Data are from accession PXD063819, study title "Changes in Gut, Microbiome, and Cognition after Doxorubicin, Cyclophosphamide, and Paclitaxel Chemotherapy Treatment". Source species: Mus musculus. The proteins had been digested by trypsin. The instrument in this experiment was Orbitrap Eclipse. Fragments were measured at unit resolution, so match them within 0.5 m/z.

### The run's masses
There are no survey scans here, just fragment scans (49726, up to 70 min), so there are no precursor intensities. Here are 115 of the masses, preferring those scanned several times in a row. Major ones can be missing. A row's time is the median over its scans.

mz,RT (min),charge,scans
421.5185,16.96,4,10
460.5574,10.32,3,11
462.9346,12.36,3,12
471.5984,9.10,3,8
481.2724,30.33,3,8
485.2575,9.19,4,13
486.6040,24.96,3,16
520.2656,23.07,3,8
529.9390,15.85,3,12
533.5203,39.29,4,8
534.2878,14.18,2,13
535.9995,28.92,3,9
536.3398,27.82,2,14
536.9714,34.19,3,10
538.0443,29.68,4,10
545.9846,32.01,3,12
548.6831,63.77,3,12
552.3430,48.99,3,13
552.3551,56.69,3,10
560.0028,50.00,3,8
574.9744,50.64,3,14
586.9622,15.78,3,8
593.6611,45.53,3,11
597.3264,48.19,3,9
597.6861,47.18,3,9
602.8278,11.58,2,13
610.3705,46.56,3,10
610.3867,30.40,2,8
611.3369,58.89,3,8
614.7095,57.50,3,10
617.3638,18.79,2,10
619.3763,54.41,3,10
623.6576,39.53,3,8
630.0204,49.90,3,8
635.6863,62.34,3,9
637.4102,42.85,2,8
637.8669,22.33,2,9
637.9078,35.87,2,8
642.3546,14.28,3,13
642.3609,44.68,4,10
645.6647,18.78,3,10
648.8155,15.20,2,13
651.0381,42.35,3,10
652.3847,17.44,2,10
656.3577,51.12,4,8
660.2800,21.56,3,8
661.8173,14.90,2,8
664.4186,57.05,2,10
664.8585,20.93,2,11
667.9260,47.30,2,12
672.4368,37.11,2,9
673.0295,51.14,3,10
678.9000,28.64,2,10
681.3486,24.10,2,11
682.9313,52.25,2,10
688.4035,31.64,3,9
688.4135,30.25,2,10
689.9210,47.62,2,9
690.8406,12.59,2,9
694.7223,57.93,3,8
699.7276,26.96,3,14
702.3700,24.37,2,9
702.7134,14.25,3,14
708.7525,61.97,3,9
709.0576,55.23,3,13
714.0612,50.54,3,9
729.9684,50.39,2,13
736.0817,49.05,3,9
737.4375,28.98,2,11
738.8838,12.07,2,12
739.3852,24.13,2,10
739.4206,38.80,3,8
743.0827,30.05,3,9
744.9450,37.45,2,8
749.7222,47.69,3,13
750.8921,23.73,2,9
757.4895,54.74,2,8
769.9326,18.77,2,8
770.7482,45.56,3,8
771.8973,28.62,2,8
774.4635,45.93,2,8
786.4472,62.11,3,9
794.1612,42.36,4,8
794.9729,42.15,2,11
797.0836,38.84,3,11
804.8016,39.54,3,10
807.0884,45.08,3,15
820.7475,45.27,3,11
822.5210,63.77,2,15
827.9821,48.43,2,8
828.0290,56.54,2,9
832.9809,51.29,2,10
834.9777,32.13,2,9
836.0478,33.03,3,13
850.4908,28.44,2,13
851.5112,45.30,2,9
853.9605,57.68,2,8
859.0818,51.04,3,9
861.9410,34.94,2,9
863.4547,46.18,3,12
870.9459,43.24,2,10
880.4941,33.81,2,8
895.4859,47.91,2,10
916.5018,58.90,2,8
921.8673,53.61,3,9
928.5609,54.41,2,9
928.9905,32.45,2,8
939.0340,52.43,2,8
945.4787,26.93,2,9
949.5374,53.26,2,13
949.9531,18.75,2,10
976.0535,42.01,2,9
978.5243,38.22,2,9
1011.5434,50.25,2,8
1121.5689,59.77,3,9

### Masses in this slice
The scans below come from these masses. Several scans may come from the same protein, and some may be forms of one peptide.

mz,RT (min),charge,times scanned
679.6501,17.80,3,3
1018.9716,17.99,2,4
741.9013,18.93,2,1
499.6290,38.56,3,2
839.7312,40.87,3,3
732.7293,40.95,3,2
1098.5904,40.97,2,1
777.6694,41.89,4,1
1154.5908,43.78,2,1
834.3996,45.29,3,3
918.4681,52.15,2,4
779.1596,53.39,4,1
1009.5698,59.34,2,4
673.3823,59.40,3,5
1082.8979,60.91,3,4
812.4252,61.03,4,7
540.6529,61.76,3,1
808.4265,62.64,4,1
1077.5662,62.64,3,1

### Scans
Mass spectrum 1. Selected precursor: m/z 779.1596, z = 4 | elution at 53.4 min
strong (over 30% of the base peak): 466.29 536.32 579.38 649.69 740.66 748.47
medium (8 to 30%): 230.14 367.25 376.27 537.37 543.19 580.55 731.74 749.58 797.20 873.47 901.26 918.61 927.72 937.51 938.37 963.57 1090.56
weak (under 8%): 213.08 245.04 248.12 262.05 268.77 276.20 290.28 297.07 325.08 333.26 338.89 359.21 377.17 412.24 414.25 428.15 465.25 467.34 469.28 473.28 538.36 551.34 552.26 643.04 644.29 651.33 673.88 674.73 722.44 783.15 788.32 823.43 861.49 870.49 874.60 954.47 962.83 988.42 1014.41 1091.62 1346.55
Peak assignments:
y2²⁺: 268.77
b3²⁺: 290.28
b4²⁺: 338.89
y1-NH3: 359.21
b1: 367.25
y1: 376.27
y1 isotope: 377.17
b5²⁺: 412.24
b2: 466.29
b2 isotope: 467.34
b6²⁺: 469.28
y2: 536.32
y2 isotope: 537.37
a3: 551.34
b3: 579.38
b3 isotope: 580.55
b11²⁺: 740.66
y4: 748.47
y4 isotope: 749.58
b12²⁺: 797.20
b5: 823.43
b13²⁺: 870.49
y6: 918.61
b14²⁺: 927.72
b6: 937.51
b6 isotope: 938.37
y8: 1090.56
y8 isotope: 1091.62
Ranking: {"[+229.1629]-HVIPM[+15.9949]NPNTDDLFNAVGDGIVLC[+57.0215]K[+229.1629]": "99%"}
From: Plastin-2 (Lcp1, Q61233)

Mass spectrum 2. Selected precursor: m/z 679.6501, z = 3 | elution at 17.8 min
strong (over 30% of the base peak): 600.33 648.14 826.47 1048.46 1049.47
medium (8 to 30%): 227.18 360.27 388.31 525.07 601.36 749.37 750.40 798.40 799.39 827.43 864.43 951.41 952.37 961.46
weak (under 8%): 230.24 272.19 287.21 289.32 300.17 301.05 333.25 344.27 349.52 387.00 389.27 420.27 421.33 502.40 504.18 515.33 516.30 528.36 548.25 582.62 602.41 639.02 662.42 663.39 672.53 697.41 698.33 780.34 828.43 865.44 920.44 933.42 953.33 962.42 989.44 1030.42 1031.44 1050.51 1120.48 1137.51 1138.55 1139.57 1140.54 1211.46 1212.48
Peak assignments:
b1: 287.21
y3: 333.25
a2: 360.27
b2: 388.31
b2 isotope: 389.27
y4: 420.27
y4 isotope: 421.33
y10²⁺: 525.07
y5: 548.25
b4: 600.33
b4 isotope: 601.36
y6: 662.42
y6 isotope: 663.39
b5: 697.41
y7: 749.37
y7 isotope: 750.40
a6: 798.40
b6: 826.47
b6 isotope: 827.43
y8: 864.43
y8 isotope: 865.44
y9-H2O: 933.42
y9: 951.41
y9 isotope: 952.37
a7: 961.46
b7: 989.44
y10-NH3: 1031.44
y10: 1048.46
y10 isotope: 1049.47
y11: 1211.46
Ranking: {"[+229.1629]-GTPDPEYPSDSNQSGTR": "99%"}
From: Alkaline phosphatase (Alpi, F8VPQ6)

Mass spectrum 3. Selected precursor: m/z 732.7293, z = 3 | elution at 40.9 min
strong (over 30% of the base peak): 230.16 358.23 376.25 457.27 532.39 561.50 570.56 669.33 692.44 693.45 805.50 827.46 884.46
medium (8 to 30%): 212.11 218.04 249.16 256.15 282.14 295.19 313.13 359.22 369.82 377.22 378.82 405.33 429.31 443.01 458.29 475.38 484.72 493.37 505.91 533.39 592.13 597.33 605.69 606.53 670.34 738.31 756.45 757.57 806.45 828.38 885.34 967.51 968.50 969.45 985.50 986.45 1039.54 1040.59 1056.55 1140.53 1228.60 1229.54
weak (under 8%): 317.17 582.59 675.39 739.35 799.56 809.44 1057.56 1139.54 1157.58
Peak assignments:
b1: 358.23
y1: 376.25
y1 isotope: 377.22
a2: 429.31
b2: 457.27
y2: 475.38
b8²⁺: 493.37
y3: 532.39
y3 isotope: 533.39
b10-H2O²⁺ or y8²⁺: 570.56
y9-H2O²⁺: 597.33
b4: 669.33
b4 isotope: 670.34
y4-NH3: 675.39
y4: 692.44
y4 isotope: 693.45
b5-H2O: 738.31
b5: 756.45
b5 isotope: 757.57
a6: 799.56
y5: 805.50
y5 isotope: 806.45
b6-H2O: 809.44
b6: 827.46
b6 isotope: 828.38
b7: 884.46
b7 isotope: 885.34
b8-H2O: 967.51
y6: 968.50
y6 isotope: 969.45
b8: 985.50
b8 isotope: 986.45
y7: 1039.54
y7 isotope: 1040.59
b9: 1056.55
b9 isotope: 1057.56
b10-H2O: 1139.54
y8 or b10-NH3: 1140.53
b10: 1157.58
b11: 1228.60
b11 isotope: 1229.54
Ranking: {"[+229.1629]-QVPDSAGTATAYLC[+57.0215]GVK[+229.1629]": "99%"}
From: Alkaline phosphatase (Alpi, F8VPQ6)

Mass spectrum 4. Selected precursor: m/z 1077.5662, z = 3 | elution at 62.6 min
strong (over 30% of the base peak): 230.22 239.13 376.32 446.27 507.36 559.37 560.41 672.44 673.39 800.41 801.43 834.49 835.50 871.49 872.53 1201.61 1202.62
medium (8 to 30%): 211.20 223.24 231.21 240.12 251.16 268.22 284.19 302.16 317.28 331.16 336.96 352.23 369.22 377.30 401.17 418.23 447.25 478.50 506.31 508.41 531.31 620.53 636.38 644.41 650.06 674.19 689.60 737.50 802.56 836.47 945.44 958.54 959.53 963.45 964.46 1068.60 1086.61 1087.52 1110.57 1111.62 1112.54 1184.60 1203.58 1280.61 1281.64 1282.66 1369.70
Peak assignments:
b1: 317.28
y4²⁺: 369.22
y1: 376.32
y1 isotope: 377.30
a2: 418.23
b2: 446.27
b2 isotope: 447.25
y2: 507.36
y2 isotope: 508.41
a3: 531.31
b3: 559.37
b3 isotope: 560.41
y3: 636.38
a4: 644.41
b10²⁺: 650.06
b4: 672.44
b4 isotope: 673.39
y4: 737.50
b5: 800.41
y5: 834.49
y5 isotope: 835.50
b6: 871.49
b7: 958.54
b7 isotope: 959.53
y6: 963.45
b8-H2O: 1068.60
b8: 1086.61
y7: 1110.57
b9-NH3: 1184.60
b9: 1201.61
b9 isotope: 1202.62
b10-NH3: 1281.64
b10-NH3 isotope: 1282.66
b11: 1369.70
Ranking: {"[+229.1629]-SELIQASQDPAVTHLMGLFEPTEMK[+229.1629]": "99%"}
From: Alkaline phosphatase (Alpi, F8VPQ6)

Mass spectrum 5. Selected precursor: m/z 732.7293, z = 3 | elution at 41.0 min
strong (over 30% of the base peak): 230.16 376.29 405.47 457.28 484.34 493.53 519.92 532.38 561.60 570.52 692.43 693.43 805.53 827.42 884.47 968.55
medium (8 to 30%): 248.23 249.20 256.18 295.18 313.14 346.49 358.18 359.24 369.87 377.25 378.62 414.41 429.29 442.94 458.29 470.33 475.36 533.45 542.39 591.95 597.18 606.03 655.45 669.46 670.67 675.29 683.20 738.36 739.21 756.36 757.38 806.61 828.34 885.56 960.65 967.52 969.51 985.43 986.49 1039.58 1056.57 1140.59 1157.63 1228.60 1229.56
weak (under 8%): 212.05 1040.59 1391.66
The same precursor as scan 3 and at about the same time. Shared peaks include that scan's b11, y1, y2, y3, y4, y5, y6 and y7.
Peak assignments:
b1 or y1-H2O: 358.18
y1: 376.29
y1 isotope: 377.25
b6²⁺: 414.41
a2: 429.29
b7²⁺: 442.94
b2: 457.28
y2: 475.36
b8-H2O²⁺: 484.34
b8²⁺: 493.53
b9-H2O²⁺: 519.92
y3: 532.38
y3 isotope: 533.45
b10-H2O²⁺ or y8²⁺: 570.52
b4: 669.46
y4: 692.43
y4 isotope: 693.43
b5-H2O: 738.36
b5: 756.36
b5 isotope: 757.38
y5: 805.53
y5 isotope: 806.61
b6: 827.42
b6 isotope: 828.34
b7: 884.47
b8-H2O: 967.52
y6: 968.55
y6 isotope: 969.51
b8: 985.43
b8 isotope: 986.49
y7: 1039.58
y7 isotope: 1040.59
b9: 1056.57
y8: 1140.59
b10: 1157.63
b11: 1228.60
b11 isotope: 1229.56
b12: 1391.66
Ranking: {"[+229.1629]-QVPDSAGTATAYLC[+57.0215]GVK[+229.1629]": "99%"}
From: Alkaline phosphatase (Alpi, F8VPQ6)

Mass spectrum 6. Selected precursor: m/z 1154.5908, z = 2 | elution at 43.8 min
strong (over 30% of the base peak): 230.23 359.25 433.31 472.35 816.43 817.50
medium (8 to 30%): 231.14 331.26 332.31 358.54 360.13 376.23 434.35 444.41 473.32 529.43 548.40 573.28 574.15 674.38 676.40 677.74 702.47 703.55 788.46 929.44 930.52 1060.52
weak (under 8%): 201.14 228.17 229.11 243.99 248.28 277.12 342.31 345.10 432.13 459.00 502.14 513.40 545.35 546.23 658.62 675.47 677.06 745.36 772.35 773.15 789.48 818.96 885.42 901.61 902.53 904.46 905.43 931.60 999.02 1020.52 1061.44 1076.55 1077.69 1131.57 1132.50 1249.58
Peak assignments:
a1: 331.26
b1: 359.25
b1 isotope: 360.13
y1: 376.23
y2: 433.31
y2 isotope: 434.35
a2: 444.41
b2: 472.35
b2 isotope: 473.32
a3: 545.35
y3: 548.40
b3: 573.28
a4: 674.38
y4: 676.40
b4: 702.47
b4 isotope: 703.55
a5: 788.46
b5: 816.43
a6: 901.61
y6: 904.46
y6 isotope: 905.43
b6: 929.44
b7: 1060.52
b7 isotope: 1061.44
y8: 1076.55
y8 isotope: 1077.69
b8: 1131.57
Ranking: {"[+229.1629]-EITENLMATGDLDQDGK[+229.1629]": "98%"}
From: Plastin-2 (Lcp1, Q61233)

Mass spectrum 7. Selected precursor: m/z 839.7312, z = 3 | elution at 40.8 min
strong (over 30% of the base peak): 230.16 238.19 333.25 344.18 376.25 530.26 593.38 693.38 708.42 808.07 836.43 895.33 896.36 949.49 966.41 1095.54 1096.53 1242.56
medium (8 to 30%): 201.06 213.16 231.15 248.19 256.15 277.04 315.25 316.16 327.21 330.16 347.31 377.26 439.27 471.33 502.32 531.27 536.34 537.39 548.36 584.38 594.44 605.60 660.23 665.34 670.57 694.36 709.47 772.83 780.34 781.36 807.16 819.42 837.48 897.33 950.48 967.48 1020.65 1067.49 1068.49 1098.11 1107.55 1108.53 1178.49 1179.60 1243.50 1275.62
Peak assignments:
a1: 316.16
b1: 344.18
y1: 376.25
y1 isotope: 377.26
a2: 502.32
b2: 530.26
b2 isotope: 531.27
y2: 536.34
y3: 593.38
y3 isotope: 594.44
a3: 665.34
b9²⁺: 670.57
b3: 693.38
b3 isotope: 694.36
y4: 708.42
y4 isotope: 709.47
b4: 780.34
b4 isotope: 781.36
y5-NH3: 819.42
y5: 836.43
y5 isotope: 837.48
b5: 895.33
b5 isotope: 896.36
y6: 949.49
y6 isotope: 950.48
b6: 966.41
b6 isotope: 967.48
y7: 1020.65
a7: 1067.49
b7: 1095.54
y8: 1107.55
y8 isotope: 1108.53
y9: 1178.49
y9 isotope: 1179.60
b8: 1242.56
b8 isotope: 1243.50
y10: 1275.62
Ranking: {"[+229.1629]-NWYSDAEM[+15.9949]PASALQDGC[+57.0215]K[+229.1629]": "99%"}
From: Alkaline phosphatase (Alpi, F8VPQ6)

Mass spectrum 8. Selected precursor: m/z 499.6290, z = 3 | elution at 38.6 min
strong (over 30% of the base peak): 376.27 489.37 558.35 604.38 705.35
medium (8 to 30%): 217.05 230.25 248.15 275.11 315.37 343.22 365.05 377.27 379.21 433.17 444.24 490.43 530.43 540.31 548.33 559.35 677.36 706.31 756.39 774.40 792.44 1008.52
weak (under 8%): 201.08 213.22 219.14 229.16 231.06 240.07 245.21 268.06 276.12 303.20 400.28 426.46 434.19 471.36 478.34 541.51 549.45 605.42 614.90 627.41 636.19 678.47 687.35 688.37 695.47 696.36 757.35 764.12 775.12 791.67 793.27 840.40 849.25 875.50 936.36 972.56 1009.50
Peak assignments:
y2²⁺: 245.21
b1: 343.22
y1: 376.27
y1 isotope: 377.27
b2: 444.24
y2-H2O: 471.36
y2: 489.37
y2 isotope: 490.43
a3: 530.43
b3-H2O: 540.31
b3: 558.35
b3 isotope: 559.35
y3: 604.38
y3 isotope: 605.42
y4 or b4: 705.35
b5-H2O or y5-H2O: 774.40
y5 or b5: 792.44
b7: 1008.52
b7 isotope: 1009.50
Ranking: {"[+229.1629]-ITNFSTDIK[+229.1629]": "99%"}
From: Plastin-2 (Lcp1, Q61233)

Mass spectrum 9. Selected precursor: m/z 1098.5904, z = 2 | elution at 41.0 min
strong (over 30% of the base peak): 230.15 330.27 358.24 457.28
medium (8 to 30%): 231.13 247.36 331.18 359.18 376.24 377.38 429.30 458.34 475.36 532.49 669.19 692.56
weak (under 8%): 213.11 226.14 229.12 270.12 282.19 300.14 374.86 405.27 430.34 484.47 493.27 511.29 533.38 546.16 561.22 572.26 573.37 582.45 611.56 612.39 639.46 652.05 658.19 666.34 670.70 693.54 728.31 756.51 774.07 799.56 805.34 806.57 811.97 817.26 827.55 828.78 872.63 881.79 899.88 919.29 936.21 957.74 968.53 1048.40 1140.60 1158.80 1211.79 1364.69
The same neutral mass as scan 3, in a different charge state and at about the same time. Recurring here: that scan's b4, b5, b6, y1, y2, y3, y4 and y5.
Peak assignments:
a1: 330.27
b1: 358.24
b1 isotope: 359.18
y1: 376.24
a2: 429.30
b2: 457.28
y2: 475.36
y3: 532.49
y3 isotope: 533.38
b4: 669.19
y4: 692.56
b5: 756.51
a6: 799.56
y5: 805.34
b6: 827.55
Ranking: {"[+229.1629]-QVPDSAGTATAYLC[+57.0215]GVK[+229.1629]": "99%"}
From: Alkaline phosphatase (Alpi, F8VPQ6)

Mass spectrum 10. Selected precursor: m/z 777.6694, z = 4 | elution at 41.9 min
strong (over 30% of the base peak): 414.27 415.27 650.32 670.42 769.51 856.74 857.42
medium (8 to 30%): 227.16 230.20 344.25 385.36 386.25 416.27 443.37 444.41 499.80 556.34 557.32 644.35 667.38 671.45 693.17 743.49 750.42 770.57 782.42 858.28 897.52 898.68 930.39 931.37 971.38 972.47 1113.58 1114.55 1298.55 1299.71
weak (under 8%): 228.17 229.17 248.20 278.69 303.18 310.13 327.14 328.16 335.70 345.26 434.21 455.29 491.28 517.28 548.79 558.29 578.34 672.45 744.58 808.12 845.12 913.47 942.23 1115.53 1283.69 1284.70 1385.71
Peak assignments:
b3²⁺: 278.69
b4²⁺: 335.70
b1: 344.25
b5²⁺: 385.36
y4: 414.27
b2: 443.37
b2 isotope: 444.41
b7²⁺: 499.80
b3: 556.34
y10²⁺: 644.35
b4: 670.42
b4 isotope: 671.45
y11²⁺: 693.17
y12²⁺: 743.49
b5: 769.51
y13²⁺: 808.12
y14²⁺: 856.74
b6: 897.52
y9: 930.39
y9 isotope: 931.37
b8: 1113.58
b10: 1283.69
Ranking: {"[+229.1629]-NVINVQTDLGIPETPK[+229.1629]PSC[+57.0215]GDPAAR": "99%"}
From: Receptor-type tyrosine-protein phosphatase C (Ptprc, P06800)

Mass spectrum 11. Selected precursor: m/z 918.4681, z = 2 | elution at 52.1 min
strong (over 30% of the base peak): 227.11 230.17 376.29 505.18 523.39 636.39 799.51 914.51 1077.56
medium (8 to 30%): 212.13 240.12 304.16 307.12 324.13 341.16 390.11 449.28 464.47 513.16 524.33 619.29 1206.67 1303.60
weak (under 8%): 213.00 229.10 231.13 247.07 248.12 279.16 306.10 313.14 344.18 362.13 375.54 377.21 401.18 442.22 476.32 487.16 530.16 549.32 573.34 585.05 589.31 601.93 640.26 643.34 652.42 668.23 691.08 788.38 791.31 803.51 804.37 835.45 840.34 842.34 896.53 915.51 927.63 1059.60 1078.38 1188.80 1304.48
Peak assignments:
y1: 376.29
y1 isotope: 377.21
a4: 449.28
y4-H2O: 643.34
Ranking: {"[+42.0106]-M[+15.9949]EGTSVGEPTQVVSK[+229.1629]": "45%"}
From: Ral guanine nucleotide dissociation stimulator,-like 1 (Rgl1, E9Q8M9), if the peptide is right

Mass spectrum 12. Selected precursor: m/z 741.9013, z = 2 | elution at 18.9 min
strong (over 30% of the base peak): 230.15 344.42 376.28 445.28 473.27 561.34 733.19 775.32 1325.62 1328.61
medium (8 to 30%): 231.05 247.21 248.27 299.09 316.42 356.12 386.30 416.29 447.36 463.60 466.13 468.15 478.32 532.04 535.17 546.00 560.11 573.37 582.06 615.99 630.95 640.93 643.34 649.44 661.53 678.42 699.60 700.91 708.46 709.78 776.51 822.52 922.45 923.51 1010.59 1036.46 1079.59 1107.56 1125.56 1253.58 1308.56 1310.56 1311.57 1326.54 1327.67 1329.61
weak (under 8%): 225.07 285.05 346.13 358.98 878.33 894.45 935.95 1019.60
Peak assignments:
y1: 376.28
a2: 445.28
y2: 447.36
b2: 473.27
y3: 561.34
b4-H2O: 643.34
y4: 708.46
parent-H2O²⁺: 733.19
b5: 775.32
b5 isotope: 776.51
y5: 822.52
a6: 894.45
b6: 922.45
y6: 923.51
y7: 1010.59
b7-NH3: 1019.60
b7: 1036.46
b8: 1107.56
Ranking: {"[+229.1629]-NESTNFNAK[+229.1629]": "99%"}
From: Receptor-type tyrosine-protein phosphatase C (Ptprc, P06800)

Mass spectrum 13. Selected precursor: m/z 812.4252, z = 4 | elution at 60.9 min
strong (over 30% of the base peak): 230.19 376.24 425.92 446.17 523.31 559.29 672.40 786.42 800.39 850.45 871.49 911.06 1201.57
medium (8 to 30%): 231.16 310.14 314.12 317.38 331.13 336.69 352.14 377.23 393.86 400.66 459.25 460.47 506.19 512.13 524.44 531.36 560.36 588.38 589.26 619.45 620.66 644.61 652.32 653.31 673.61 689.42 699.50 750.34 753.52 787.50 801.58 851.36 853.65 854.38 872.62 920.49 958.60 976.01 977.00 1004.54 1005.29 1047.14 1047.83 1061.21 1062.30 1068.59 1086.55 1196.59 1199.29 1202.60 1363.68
Relative to scan 4, this peptide measures about 15.99 Da heavier. Recurring here: scan 4's b3, b4, b5, b6, b7, b8, b9 and y1. Moved by the same mass: that scan's y2 to 523.31, y3 to 652.32, y4 to 753.52, y5 to 850.45.
Peak assignments:
y1: 376.24
y1 isotope: 377.23
y5²⁺: 425.92
b2: 446.17
y2: 523.31
y2 isotope: 524.44
a3: 531.36
b3: 559.29
b3 isotope: 560.36
y3: 652.32
b4: 672.40
y4: 753.52
b5: 800.39
b5 isotope: 801.58
y5: 850.45
y5 isotope: 851.36
b14²⁺ or b6-NH3: 854.38
b6: 871.49
b6 isotope: 872.62
b7: 958.60
b16²⁺: 976.01
b17²⁺: 1004.54
b18²⁺: 1061.21
b8-H2O: 1068.59
b8: 1086.55
b20²⁺: 1199.29
b9: 1201.57
b9 isotope: 1202.60
Ranking: {"[+229.1629]-SELIQASQDPAVTHLMGLFEPTEM[+15.9949]K[+229.1629]": "99%"}
From: Alkaline phosphatase (Alpi, F8VPQ6)

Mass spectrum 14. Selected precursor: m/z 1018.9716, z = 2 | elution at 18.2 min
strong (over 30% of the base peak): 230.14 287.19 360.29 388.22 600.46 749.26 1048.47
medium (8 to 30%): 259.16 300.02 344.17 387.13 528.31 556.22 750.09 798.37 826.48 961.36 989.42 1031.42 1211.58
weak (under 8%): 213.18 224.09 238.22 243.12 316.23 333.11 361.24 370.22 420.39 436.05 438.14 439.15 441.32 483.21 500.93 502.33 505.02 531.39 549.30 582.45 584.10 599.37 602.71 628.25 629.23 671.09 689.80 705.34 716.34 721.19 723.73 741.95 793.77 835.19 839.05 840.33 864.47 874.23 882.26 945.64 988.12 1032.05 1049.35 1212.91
The same neutral mass as scan 2, at another charge and at about the same time. Recurring here: that scan's b6, b7, y3, y4, y7, y8, y10 and y11.
Peak assignments:
a1 or y2-NH3: 259.16
b1: 287.19
y3-NH3: 316.23
y3: 333.11
a2: 360.29
b2-H2O: 370.22
b2: 388.22
y4: 420.39
b4-H2O: 582.45
b4: 600.46
y7: 749.26
y7 isotope: 750.09
a6: 798.37
b6: 826.48
y8: 864.47
a7: 961.36
b7: 989.42
y10-NH3: 1031.42
y10: 1048.47
y10 isotope: 1049.35
y11: 1211.58
Ranking: {"[+229.1629]-GTPDPEYPSDSNQSGTR": "99%"}
From: Alkaline phosphatase (Alpi, F8VPQ6)

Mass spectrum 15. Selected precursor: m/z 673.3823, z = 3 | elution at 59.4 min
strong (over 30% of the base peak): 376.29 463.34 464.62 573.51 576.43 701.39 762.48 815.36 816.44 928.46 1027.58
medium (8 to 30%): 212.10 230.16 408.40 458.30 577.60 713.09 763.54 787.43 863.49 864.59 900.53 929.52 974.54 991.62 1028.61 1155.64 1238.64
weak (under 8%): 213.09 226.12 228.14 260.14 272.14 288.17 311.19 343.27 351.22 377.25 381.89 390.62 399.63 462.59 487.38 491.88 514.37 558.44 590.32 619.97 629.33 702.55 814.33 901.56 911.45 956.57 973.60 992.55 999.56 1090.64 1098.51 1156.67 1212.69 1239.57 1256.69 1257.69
Peak assignments:
b1: 343.27
y1: 376.29
y1 isotope: 377.25
y4²⁺: 381.89
b5²⁺: 408.40
b2: 458.30
y2: 463.34
b6²⁺: 464.62
y6-H2O²⁺: 487.38
b7²⁺: 514.37
y3-H2O: 558.44
b3: 573.51
y3: 576.43
y3 isotope: 577.60
b9-H2O²⁺: 619.97
b4: 701.39
b4 isotope: 702.55
b10-H2O²⁺: 713.09
y4: 762.48
y4 isotope: 763.54
a5: 787.43
b5: 815.36
b5 isotope: 816.44
y5: 863.49
y5 isotope: 864.59
a6: 900.53
b6-NH3: 911.45
b6: 928.46
b6 isotope: 929.52
y6-H2O: 973.60
y6-NH3: 974.54
y6: 991.62
y6 isotope: 992.55
b7: 1027.58
b7 isotope: 1028.61
y7: 1090.64
b8: 1155.64
b8 isotope: 1156.67
b9-H2O: 1238.64
b9-H2O isotope: 1239.57
b9: 1256.69
b9 isotope: 1257.69
Ranking: {"[+229.1629]-LDDQNLVQTWLSK[+229.1629]": "99%"}
From: Alkaline phosphatase (Alpi, F8VPQ6)

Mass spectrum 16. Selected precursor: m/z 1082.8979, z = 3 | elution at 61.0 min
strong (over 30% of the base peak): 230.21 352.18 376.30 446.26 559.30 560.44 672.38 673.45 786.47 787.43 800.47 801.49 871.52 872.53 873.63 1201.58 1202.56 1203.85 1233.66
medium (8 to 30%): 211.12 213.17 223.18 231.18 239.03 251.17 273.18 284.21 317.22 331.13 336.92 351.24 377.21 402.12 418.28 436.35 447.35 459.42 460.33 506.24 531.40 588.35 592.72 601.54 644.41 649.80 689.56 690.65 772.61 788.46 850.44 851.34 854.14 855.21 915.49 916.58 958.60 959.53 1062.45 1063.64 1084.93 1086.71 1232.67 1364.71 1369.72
The same neutral mass as scan 13, in a different charge state and at about the same time. The peaks in common include that scan's b4, b5, b6, b7, b8, b9, y1 and y5.
Peak assignments:
b1: 317.22
y1: 376.30
a2: 418.28
b2: 446.26
b2 isotope: 447.35
y2-NH3: 506.24
a3: 531.40
b3: 559.30
a4 or y15-H2O³⁺: 644.41
b4: 672.38
b5: 800.47
b5 isotope: 801.49
y5: 850.44
y5 isotope: 851.34
b14²⁺: 854.14
b6: 871.52
b7: 958.60
b7 isotope: 959.53
b8: 1086.71
b9: 1201.58
b11: 1369.72
Ranking: {"[+229.1629]-SELIQASQDPAVTHLMGLFEPTEM[+15.9949]K[+229.1629]": "95%"}
From: Alkaline phosphatase (Alpi, F8VPQ6)

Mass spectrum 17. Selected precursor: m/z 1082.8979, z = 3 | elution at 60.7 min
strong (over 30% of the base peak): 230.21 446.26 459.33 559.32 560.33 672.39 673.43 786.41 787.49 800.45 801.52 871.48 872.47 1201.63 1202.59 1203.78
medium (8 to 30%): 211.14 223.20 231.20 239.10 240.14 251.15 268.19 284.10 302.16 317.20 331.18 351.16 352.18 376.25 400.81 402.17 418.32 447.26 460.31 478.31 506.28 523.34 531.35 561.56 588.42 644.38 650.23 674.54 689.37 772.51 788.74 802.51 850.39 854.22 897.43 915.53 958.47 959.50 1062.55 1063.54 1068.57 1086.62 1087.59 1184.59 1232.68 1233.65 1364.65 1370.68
The same precursor as scan 16 and at about the same time. Shared peaks include that scan's b5, b6, b7, b8, b9, b14²⁺, y1 and y5.
Peak assignments:
b1: 317.20
y1: 376.25
a2: 418.32
b2: 446.26
b2 isotope: 447.26
y2-NH3: 506.28
y2: 523.34
a3: 531.35
b3: 559.32
b3 isotope: 560.33
a4 or y15-H2O³⁺: 644.38
b4: 672.39
b4 isotope: 673.43
a5: 772.51
b5: 800.45
y5: 850.39
b14²⁺: 854.22
b6: 871.48
b7: 958.47
b8-H2O: 1068.57
b8: 1086.62
b9-NH3: 1184.59
b9: 1201.63
Ranking: {"[+229.1629]-SELIQASQDPAVTHLMGLFEPTEM[+15.9949]K[+229.1629]": "98%"}
From: Alkaline phosphatase (Alpi, F8VPQ6)

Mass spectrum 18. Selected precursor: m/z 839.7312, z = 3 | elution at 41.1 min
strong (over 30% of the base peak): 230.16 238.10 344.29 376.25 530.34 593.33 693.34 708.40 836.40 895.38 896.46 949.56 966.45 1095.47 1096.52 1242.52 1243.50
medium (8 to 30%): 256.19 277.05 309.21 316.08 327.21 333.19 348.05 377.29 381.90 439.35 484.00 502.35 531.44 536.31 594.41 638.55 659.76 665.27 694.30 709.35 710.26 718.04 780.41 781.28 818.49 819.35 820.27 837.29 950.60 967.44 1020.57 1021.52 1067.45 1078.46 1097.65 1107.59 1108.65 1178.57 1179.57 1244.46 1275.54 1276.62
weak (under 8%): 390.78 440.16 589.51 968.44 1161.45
The same precursor as scan 7 and at about the same time. The peaks in common include scan 7's y3, y4, y5, y6, y7, y8, y9 and y10.
Peak assignments:
b1: 344.29
y1: 376.25
y1 isotope: 377.29
b4²⁺: 390.78
a2: 502.35
b2: 530.34
y2: 536.31
y3: 593.33
y3 isotope: 594.41
y10²⁺: 638.55
a3: 665.27
b3: 693.34
b3 isotope: 694.30
y4: 708.40
y4 isotope: 709.35
b4: 780.41
y5-H2O: 818.49
y5-NH3: 819.35
y5-NH3 isotope: 820.27
y5: 836.40
y5 isotope: 837.29
b5: 895.38
b5 isotope: 896.46
y6: 949.56
y6 isotope: 950.60
b6: 966.45
b6 isotope: 967.44
y7: 1020.57
y7 isotope: 1021.52
a7: 1067.45
b7-NH3 or y17-H2O²⁺: 1078.46
b7: 1095.47
b7 isotope: 1096.52
y8: 1107.59
y8 isotope: 1108.65
y9-NH3: 1161.45
y9: 1178.57
y9 isotope: 1179.57
b8: 1242.52
b8 isotope: 1243.50
y10: 1275.54
y10 isotope: 1276.62
Ranking: {"[+229.1629]-NWYSDAEM[+15.9949]PASALQDGC[+57.0215]K[+229.1629]": "99%"}
From: Alkaline phosphatase (Alpi, F8VPQ6)

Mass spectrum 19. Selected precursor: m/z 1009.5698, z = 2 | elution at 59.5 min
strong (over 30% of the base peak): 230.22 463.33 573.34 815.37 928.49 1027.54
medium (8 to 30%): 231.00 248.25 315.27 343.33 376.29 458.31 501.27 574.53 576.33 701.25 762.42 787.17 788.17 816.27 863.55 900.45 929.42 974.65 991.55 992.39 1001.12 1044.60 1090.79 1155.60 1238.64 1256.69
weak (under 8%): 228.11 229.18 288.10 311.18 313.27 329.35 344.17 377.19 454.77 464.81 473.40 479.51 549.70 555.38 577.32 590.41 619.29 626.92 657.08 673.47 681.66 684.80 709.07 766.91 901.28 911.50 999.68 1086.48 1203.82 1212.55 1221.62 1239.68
The same neutral mass as scan 15, in a different charge state and at about the same time. The peaks in common include that scan's b9, y1, y2, y3, y4, y5, y6 and y7.
Peak assignments:
a1: 315.27
b1: 343.33
y1: 376.29
y1 isotope: 377.19
b2: 458.31
y2: 463.33
b3-H2O: 555.38
b3: 573.34
b3 isotope: 574.53
y3: 576.33
y3 isotope: 577.32
a4: 673.47
b4: 701.25
y4: 762.42
b5: 815.37
b5 isotope: 816.27
y5: 863.55
b6-NH3: 911.50
b6: 928.49
b6 isotope: 929.42
y6-NH3: 974.65
y6: 991.55
y6 isotope: 992.39
b7: 1027.54
y7: 1090.79
b8: 1155.60
y8: 1203.82
b9-H2O: 1238.64
b9: 1256.69
Ranking: {"[+229.1629]-LDDQNLVQTWLSK[+229.1629]": "99%"}
From: Alkaline phosphatase (Alpi, F8VPQ6)

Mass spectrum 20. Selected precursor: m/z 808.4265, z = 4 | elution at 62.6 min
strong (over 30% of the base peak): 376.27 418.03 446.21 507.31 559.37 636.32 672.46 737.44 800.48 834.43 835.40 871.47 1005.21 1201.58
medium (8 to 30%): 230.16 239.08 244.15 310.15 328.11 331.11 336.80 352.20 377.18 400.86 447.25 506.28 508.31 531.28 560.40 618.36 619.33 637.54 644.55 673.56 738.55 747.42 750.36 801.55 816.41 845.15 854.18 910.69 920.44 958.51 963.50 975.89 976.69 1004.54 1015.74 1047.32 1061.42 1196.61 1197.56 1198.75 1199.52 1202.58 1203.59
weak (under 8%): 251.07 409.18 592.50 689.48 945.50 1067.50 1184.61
Same neutral mass as scan 4, in a different charge state and at about the same time. Shared peaks include scan 4's b7, b9, y1, y2, y3, y4, y5 and y6.
Peak assignments:
y1: 376.27
y1 isotope: 377.18
b2: 446.21
b2 isotope: 447.25
y2: 507.31
y2 isotope: 508.31
a3: 531.28
b3: 559.37
b3 isotope: 560.40
y3-H2O: 618.36
y3-NH3: 619.33
y3: 636.32
b4: 672.46
b4 isotope: 673.56
y4: 737.44
y4 isotope: 738.55
b5: 800.48
b5 isotope: 801.55
y5-H2O: 816.41
y5: 834.43
y5 isotope: 835.40
b14-H2O²⁺: 845.15
b14²⁺: 854.18
b6: 871.47
b15²⁺: 910.69
y6-H2O: 945.50
b7: 958.51
y6: 963.50
b16²⁺: 975.89
b17²⁺: 1004.54
y16²⁺: 1015.74
b9-NH3: 1184.61
b9: 1201.58
b9 isotope: 1202.58
Ranking: {"[+229.1629]-SELIQASQDPAVTHLMGLFEPTEMK[+229.1629]": "99%"}
From: Alkaline phosphatase (Alpi, F8VPQ6)

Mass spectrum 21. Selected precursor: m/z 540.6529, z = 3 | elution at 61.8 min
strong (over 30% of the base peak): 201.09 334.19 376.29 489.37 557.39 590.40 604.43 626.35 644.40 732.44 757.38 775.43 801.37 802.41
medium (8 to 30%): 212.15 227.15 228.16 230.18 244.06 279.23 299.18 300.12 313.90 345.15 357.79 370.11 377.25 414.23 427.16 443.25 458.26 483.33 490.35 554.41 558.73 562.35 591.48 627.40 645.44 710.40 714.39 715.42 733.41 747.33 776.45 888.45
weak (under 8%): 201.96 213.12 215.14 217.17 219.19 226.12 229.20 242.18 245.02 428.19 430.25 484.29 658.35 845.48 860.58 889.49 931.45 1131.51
Peak assignments:
b3²⁺: 279.23
b1: 345.15
y1: 376.29
y1 isotope: 377.25
y5-H2O²⁺: 414.23
a2: 430.25
b2: 458.26
y2: 489.37
y2 isotope: 490.35
b3: 557.39
y3: 604.43
b4-H2O: 626.35
b4-H2O isotope: 627.40
b4: 644.40
b4 isotope: 645.44
y4-H2O: 714.39
y4-NH3: 715.42
y4: 732.44
y4 isotope: 733.41
b5-H2O: 757.38
b5: 775.43
b5 isotope: 776.45
y5: 845.48
b6: 888.45
b6 isotope: 889.49
b8: 1131.51
Ranking: {"[+229.1629]-DLVSMIQDLK[+229.1629]": "99%"}
From: Receptor-type tyrosine-protein phosphatase C (Ptprc, P06800)

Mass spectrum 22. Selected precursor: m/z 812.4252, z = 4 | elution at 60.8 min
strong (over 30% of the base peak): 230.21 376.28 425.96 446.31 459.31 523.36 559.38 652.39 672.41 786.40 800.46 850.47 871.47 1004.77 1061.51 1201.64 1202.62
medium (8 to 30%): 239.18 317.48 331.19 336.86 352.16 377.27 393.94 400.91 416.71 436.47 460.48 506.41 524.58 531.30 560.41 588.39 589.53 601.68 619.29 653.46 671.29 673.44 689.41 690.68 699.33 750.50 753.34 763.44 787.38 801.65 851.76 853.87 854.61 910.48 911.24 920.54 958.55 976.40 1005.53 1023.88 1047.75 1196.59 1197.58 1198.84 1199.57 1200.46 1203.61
The same precursor as scan 13 and at about the same time. The peaks in common include that scan's b17²⁺, b18²⁺, y1, y2, y3, y4, y5 and y5²⁺.
Peak assignments:
y1: 376.28
y1 isotope: 377.27
y5²⁺: 425.96
b2: 446.31
y2: 523.36
a3: 531.30
b3: 559.38
b3 isotope: 560.41
y3: 652.39
y3 isotope: 653.46
b4: 672.41
b4 isotope: 673.44
y4: 753.34
b5: 800.46
b5 isotope: 801.65
y5: 850.47
b14²⁺: 853.87
b6: 871.47
b15²⁺: 910.48
b7: 958.55
b17²⁺: 1004.77
y16²⁺: 1023.88
b18²⁺: 1061.51
b9: 1201.64
b9 isotope: 1202.62
Ranking: {"[+229.1629]-SELIQASQDPAVTHLMGLFEPTEM[+15.9949]K[+229.1629]": "99%"}
From: Alkaline phosphatase (Alpi, F8VPQ6)

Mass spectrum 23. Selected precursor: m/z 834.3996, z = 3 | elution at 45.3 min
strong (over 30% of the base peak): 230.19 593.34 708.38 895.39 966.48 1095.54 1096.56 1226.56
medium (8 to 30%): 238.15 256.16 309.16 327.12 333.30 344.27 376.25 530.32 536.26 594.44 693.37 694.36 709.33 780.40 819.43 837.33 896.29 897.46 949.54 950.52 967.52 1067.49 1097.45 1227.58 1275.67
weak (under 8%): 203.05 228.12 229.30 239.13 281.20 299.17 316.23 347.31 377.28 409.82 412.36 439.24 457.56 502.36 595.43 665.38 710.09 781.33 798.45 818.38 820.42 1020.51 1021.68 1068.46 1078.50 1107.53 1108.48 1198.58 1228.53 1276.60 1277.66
Relative to scan 7, the neutral mass is about 15.99 Da lighter. Recurring here: that scan's y1, y2, y3, y4, y6, y7, y8 and y10. Moved by the same mass: scan 7's b8 to 1226.56.
Peak assignments:
a1: 316.23
b1: 344.27
y1: 376.25
y1 isotope: 377.28
a2: 502.36
b2: 530.32
y2: 536.26
y3: 593.34
y3 isotope: 594.44
a3: 665.38
b3: 693.37
b3 isotope: 694.36
y4: 708.38
y4 isotope: 709.33
b4: 780.40
b4 isotope: 781.33
y5-H2O: 818.38
y5-NH3: 819.43
y5-NH3 isotope: 820.42
b5: 895.39
b5 isotope: 896.29
y6: 949.54
y6 isotope: 950.52
b6: 966.48
b6 isotope: 967.52
y7: 1020.51
y7 isotope: 1021.68
a7: 1067.49
b7-NH3: 1078.50
b7: 1095.54
b7 isotope: 1096.56
y8: 1107.53
y8 isotope: 1108.48
a8: 1198.58
b8: 1226.56
b8 isotope: 1227.58
y10: 1275.67
y10 isotope: 1276.60
Ranking: {"[+229.1629]-NWYSDAEMPASALQDGC[+57.0215]K[+229.1629]": "99%"}
From: Alkaline phosphatase (Alpi, F8VPQ6)

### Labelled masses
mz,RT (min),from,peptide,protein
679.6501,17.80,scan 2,[+229.1629]-GTPDPEYPSDSNQSGTR,Alpi
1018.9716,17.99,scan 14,[+229.1629]-GTPDPEYPSDSNQSGTR,Alpi
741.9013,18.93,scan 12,[+229.1629]-NESTNFNAK[+229.1629],Ptprc
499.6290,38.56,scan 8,[+229.1629]-ITNFSTDIK[+229.1629],Lcp1
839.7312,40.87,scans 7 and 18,[+229.1629]-NWYSDAEM[+15.9949]PASALQDGC[+57.0215]K[+229.1629],Alpi
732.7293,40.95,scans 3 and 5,[+229.1629]-QVPDSAGTATAYLC[+57.0215]GVK[+229.1629],Alpi
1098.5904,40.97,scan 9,[+229.1629]-QVPDSAGTATAYLC[+57.0215]GVK[+229.1629],Alpi
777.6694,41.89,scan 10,[+229.1629]-NVINVQTDLGIPETPK[+229.1629]PSC[+57.0215]GDPAAR,Ptprc
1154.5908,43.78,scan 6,[+229.1629]-EITENLMATGDLDQDGK[+229.1629],Lcp1
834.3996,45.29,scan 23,[+229.1629]-NWYSDAEMPASALQDGC[+57.0215]K[+229.1629],Alpi
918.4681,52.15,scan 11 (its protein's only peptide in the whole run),[+42.0106]-M[+15.9949]EGTSVGEPTQVVSK[+229.1629] (only a guess),"Rgl1, if the peptide is right (rests on one peptide)"
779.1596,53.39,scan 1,[+229.1629]-HVIPM[+15.9949]NPNTDDLFNAVGDGIVLC[+57.0215]K[+229.1629],Lcp1
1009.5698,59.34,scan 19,[+229.1629]-LDDQNLVQTWLSK[+229.1629],Alpi
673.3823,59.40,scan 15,[+229.1629]-LDDQNLVQTWLSK[+229.1629],Alpi
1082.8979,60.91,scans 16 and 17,[+229.1629]-SELIQASQDPAVTHLMGLFEPTEM[+15.9949]K[+229.1629],Alpi
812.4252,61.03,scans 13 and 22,[+229.1629]-SELIQASQDPAVTHLMGLFEPTEM[+15.9949]K[+229.1629],Alpi
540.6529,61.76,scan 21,[+229.1629]-DLVSMIQDLK[+229.1629],Ptprc
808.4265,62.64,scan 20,[+229.1629]-SELIQASQDPAVTHLMGLFEPTEMK[+229.1629],Alpi
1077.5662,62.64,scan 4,[+229.1629]-SELIQASQDPAVTHLMGLFEPTEMK[+229.1629],Alpi

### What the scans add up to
- Scans 1, 6 and 8: 3 peptides of Plastin-2 (Lcp1, Q61233). These scans cover residues 52-68, 142-165 and 286-294 of its 627 residues.
- Scans 2, 3, 4, 5, 7, 9, 13, 14, 15, 16, 17, 18, 19, 20, 22 and 23: 5 peptides of Alkaline phosphatase (Alpi, F8VPQ6). These scans cover residues 108-124, 187-204, 231-260 and 271-295 of its 554 residues.
- Scans 10, 12 and 21: 3 peptides of Receptor-type tyrosine-protein phosphatase C (Ptprc, P06800). These scans cover residues 366-390, 558-566 and 1125-1134 of its 1293 residues.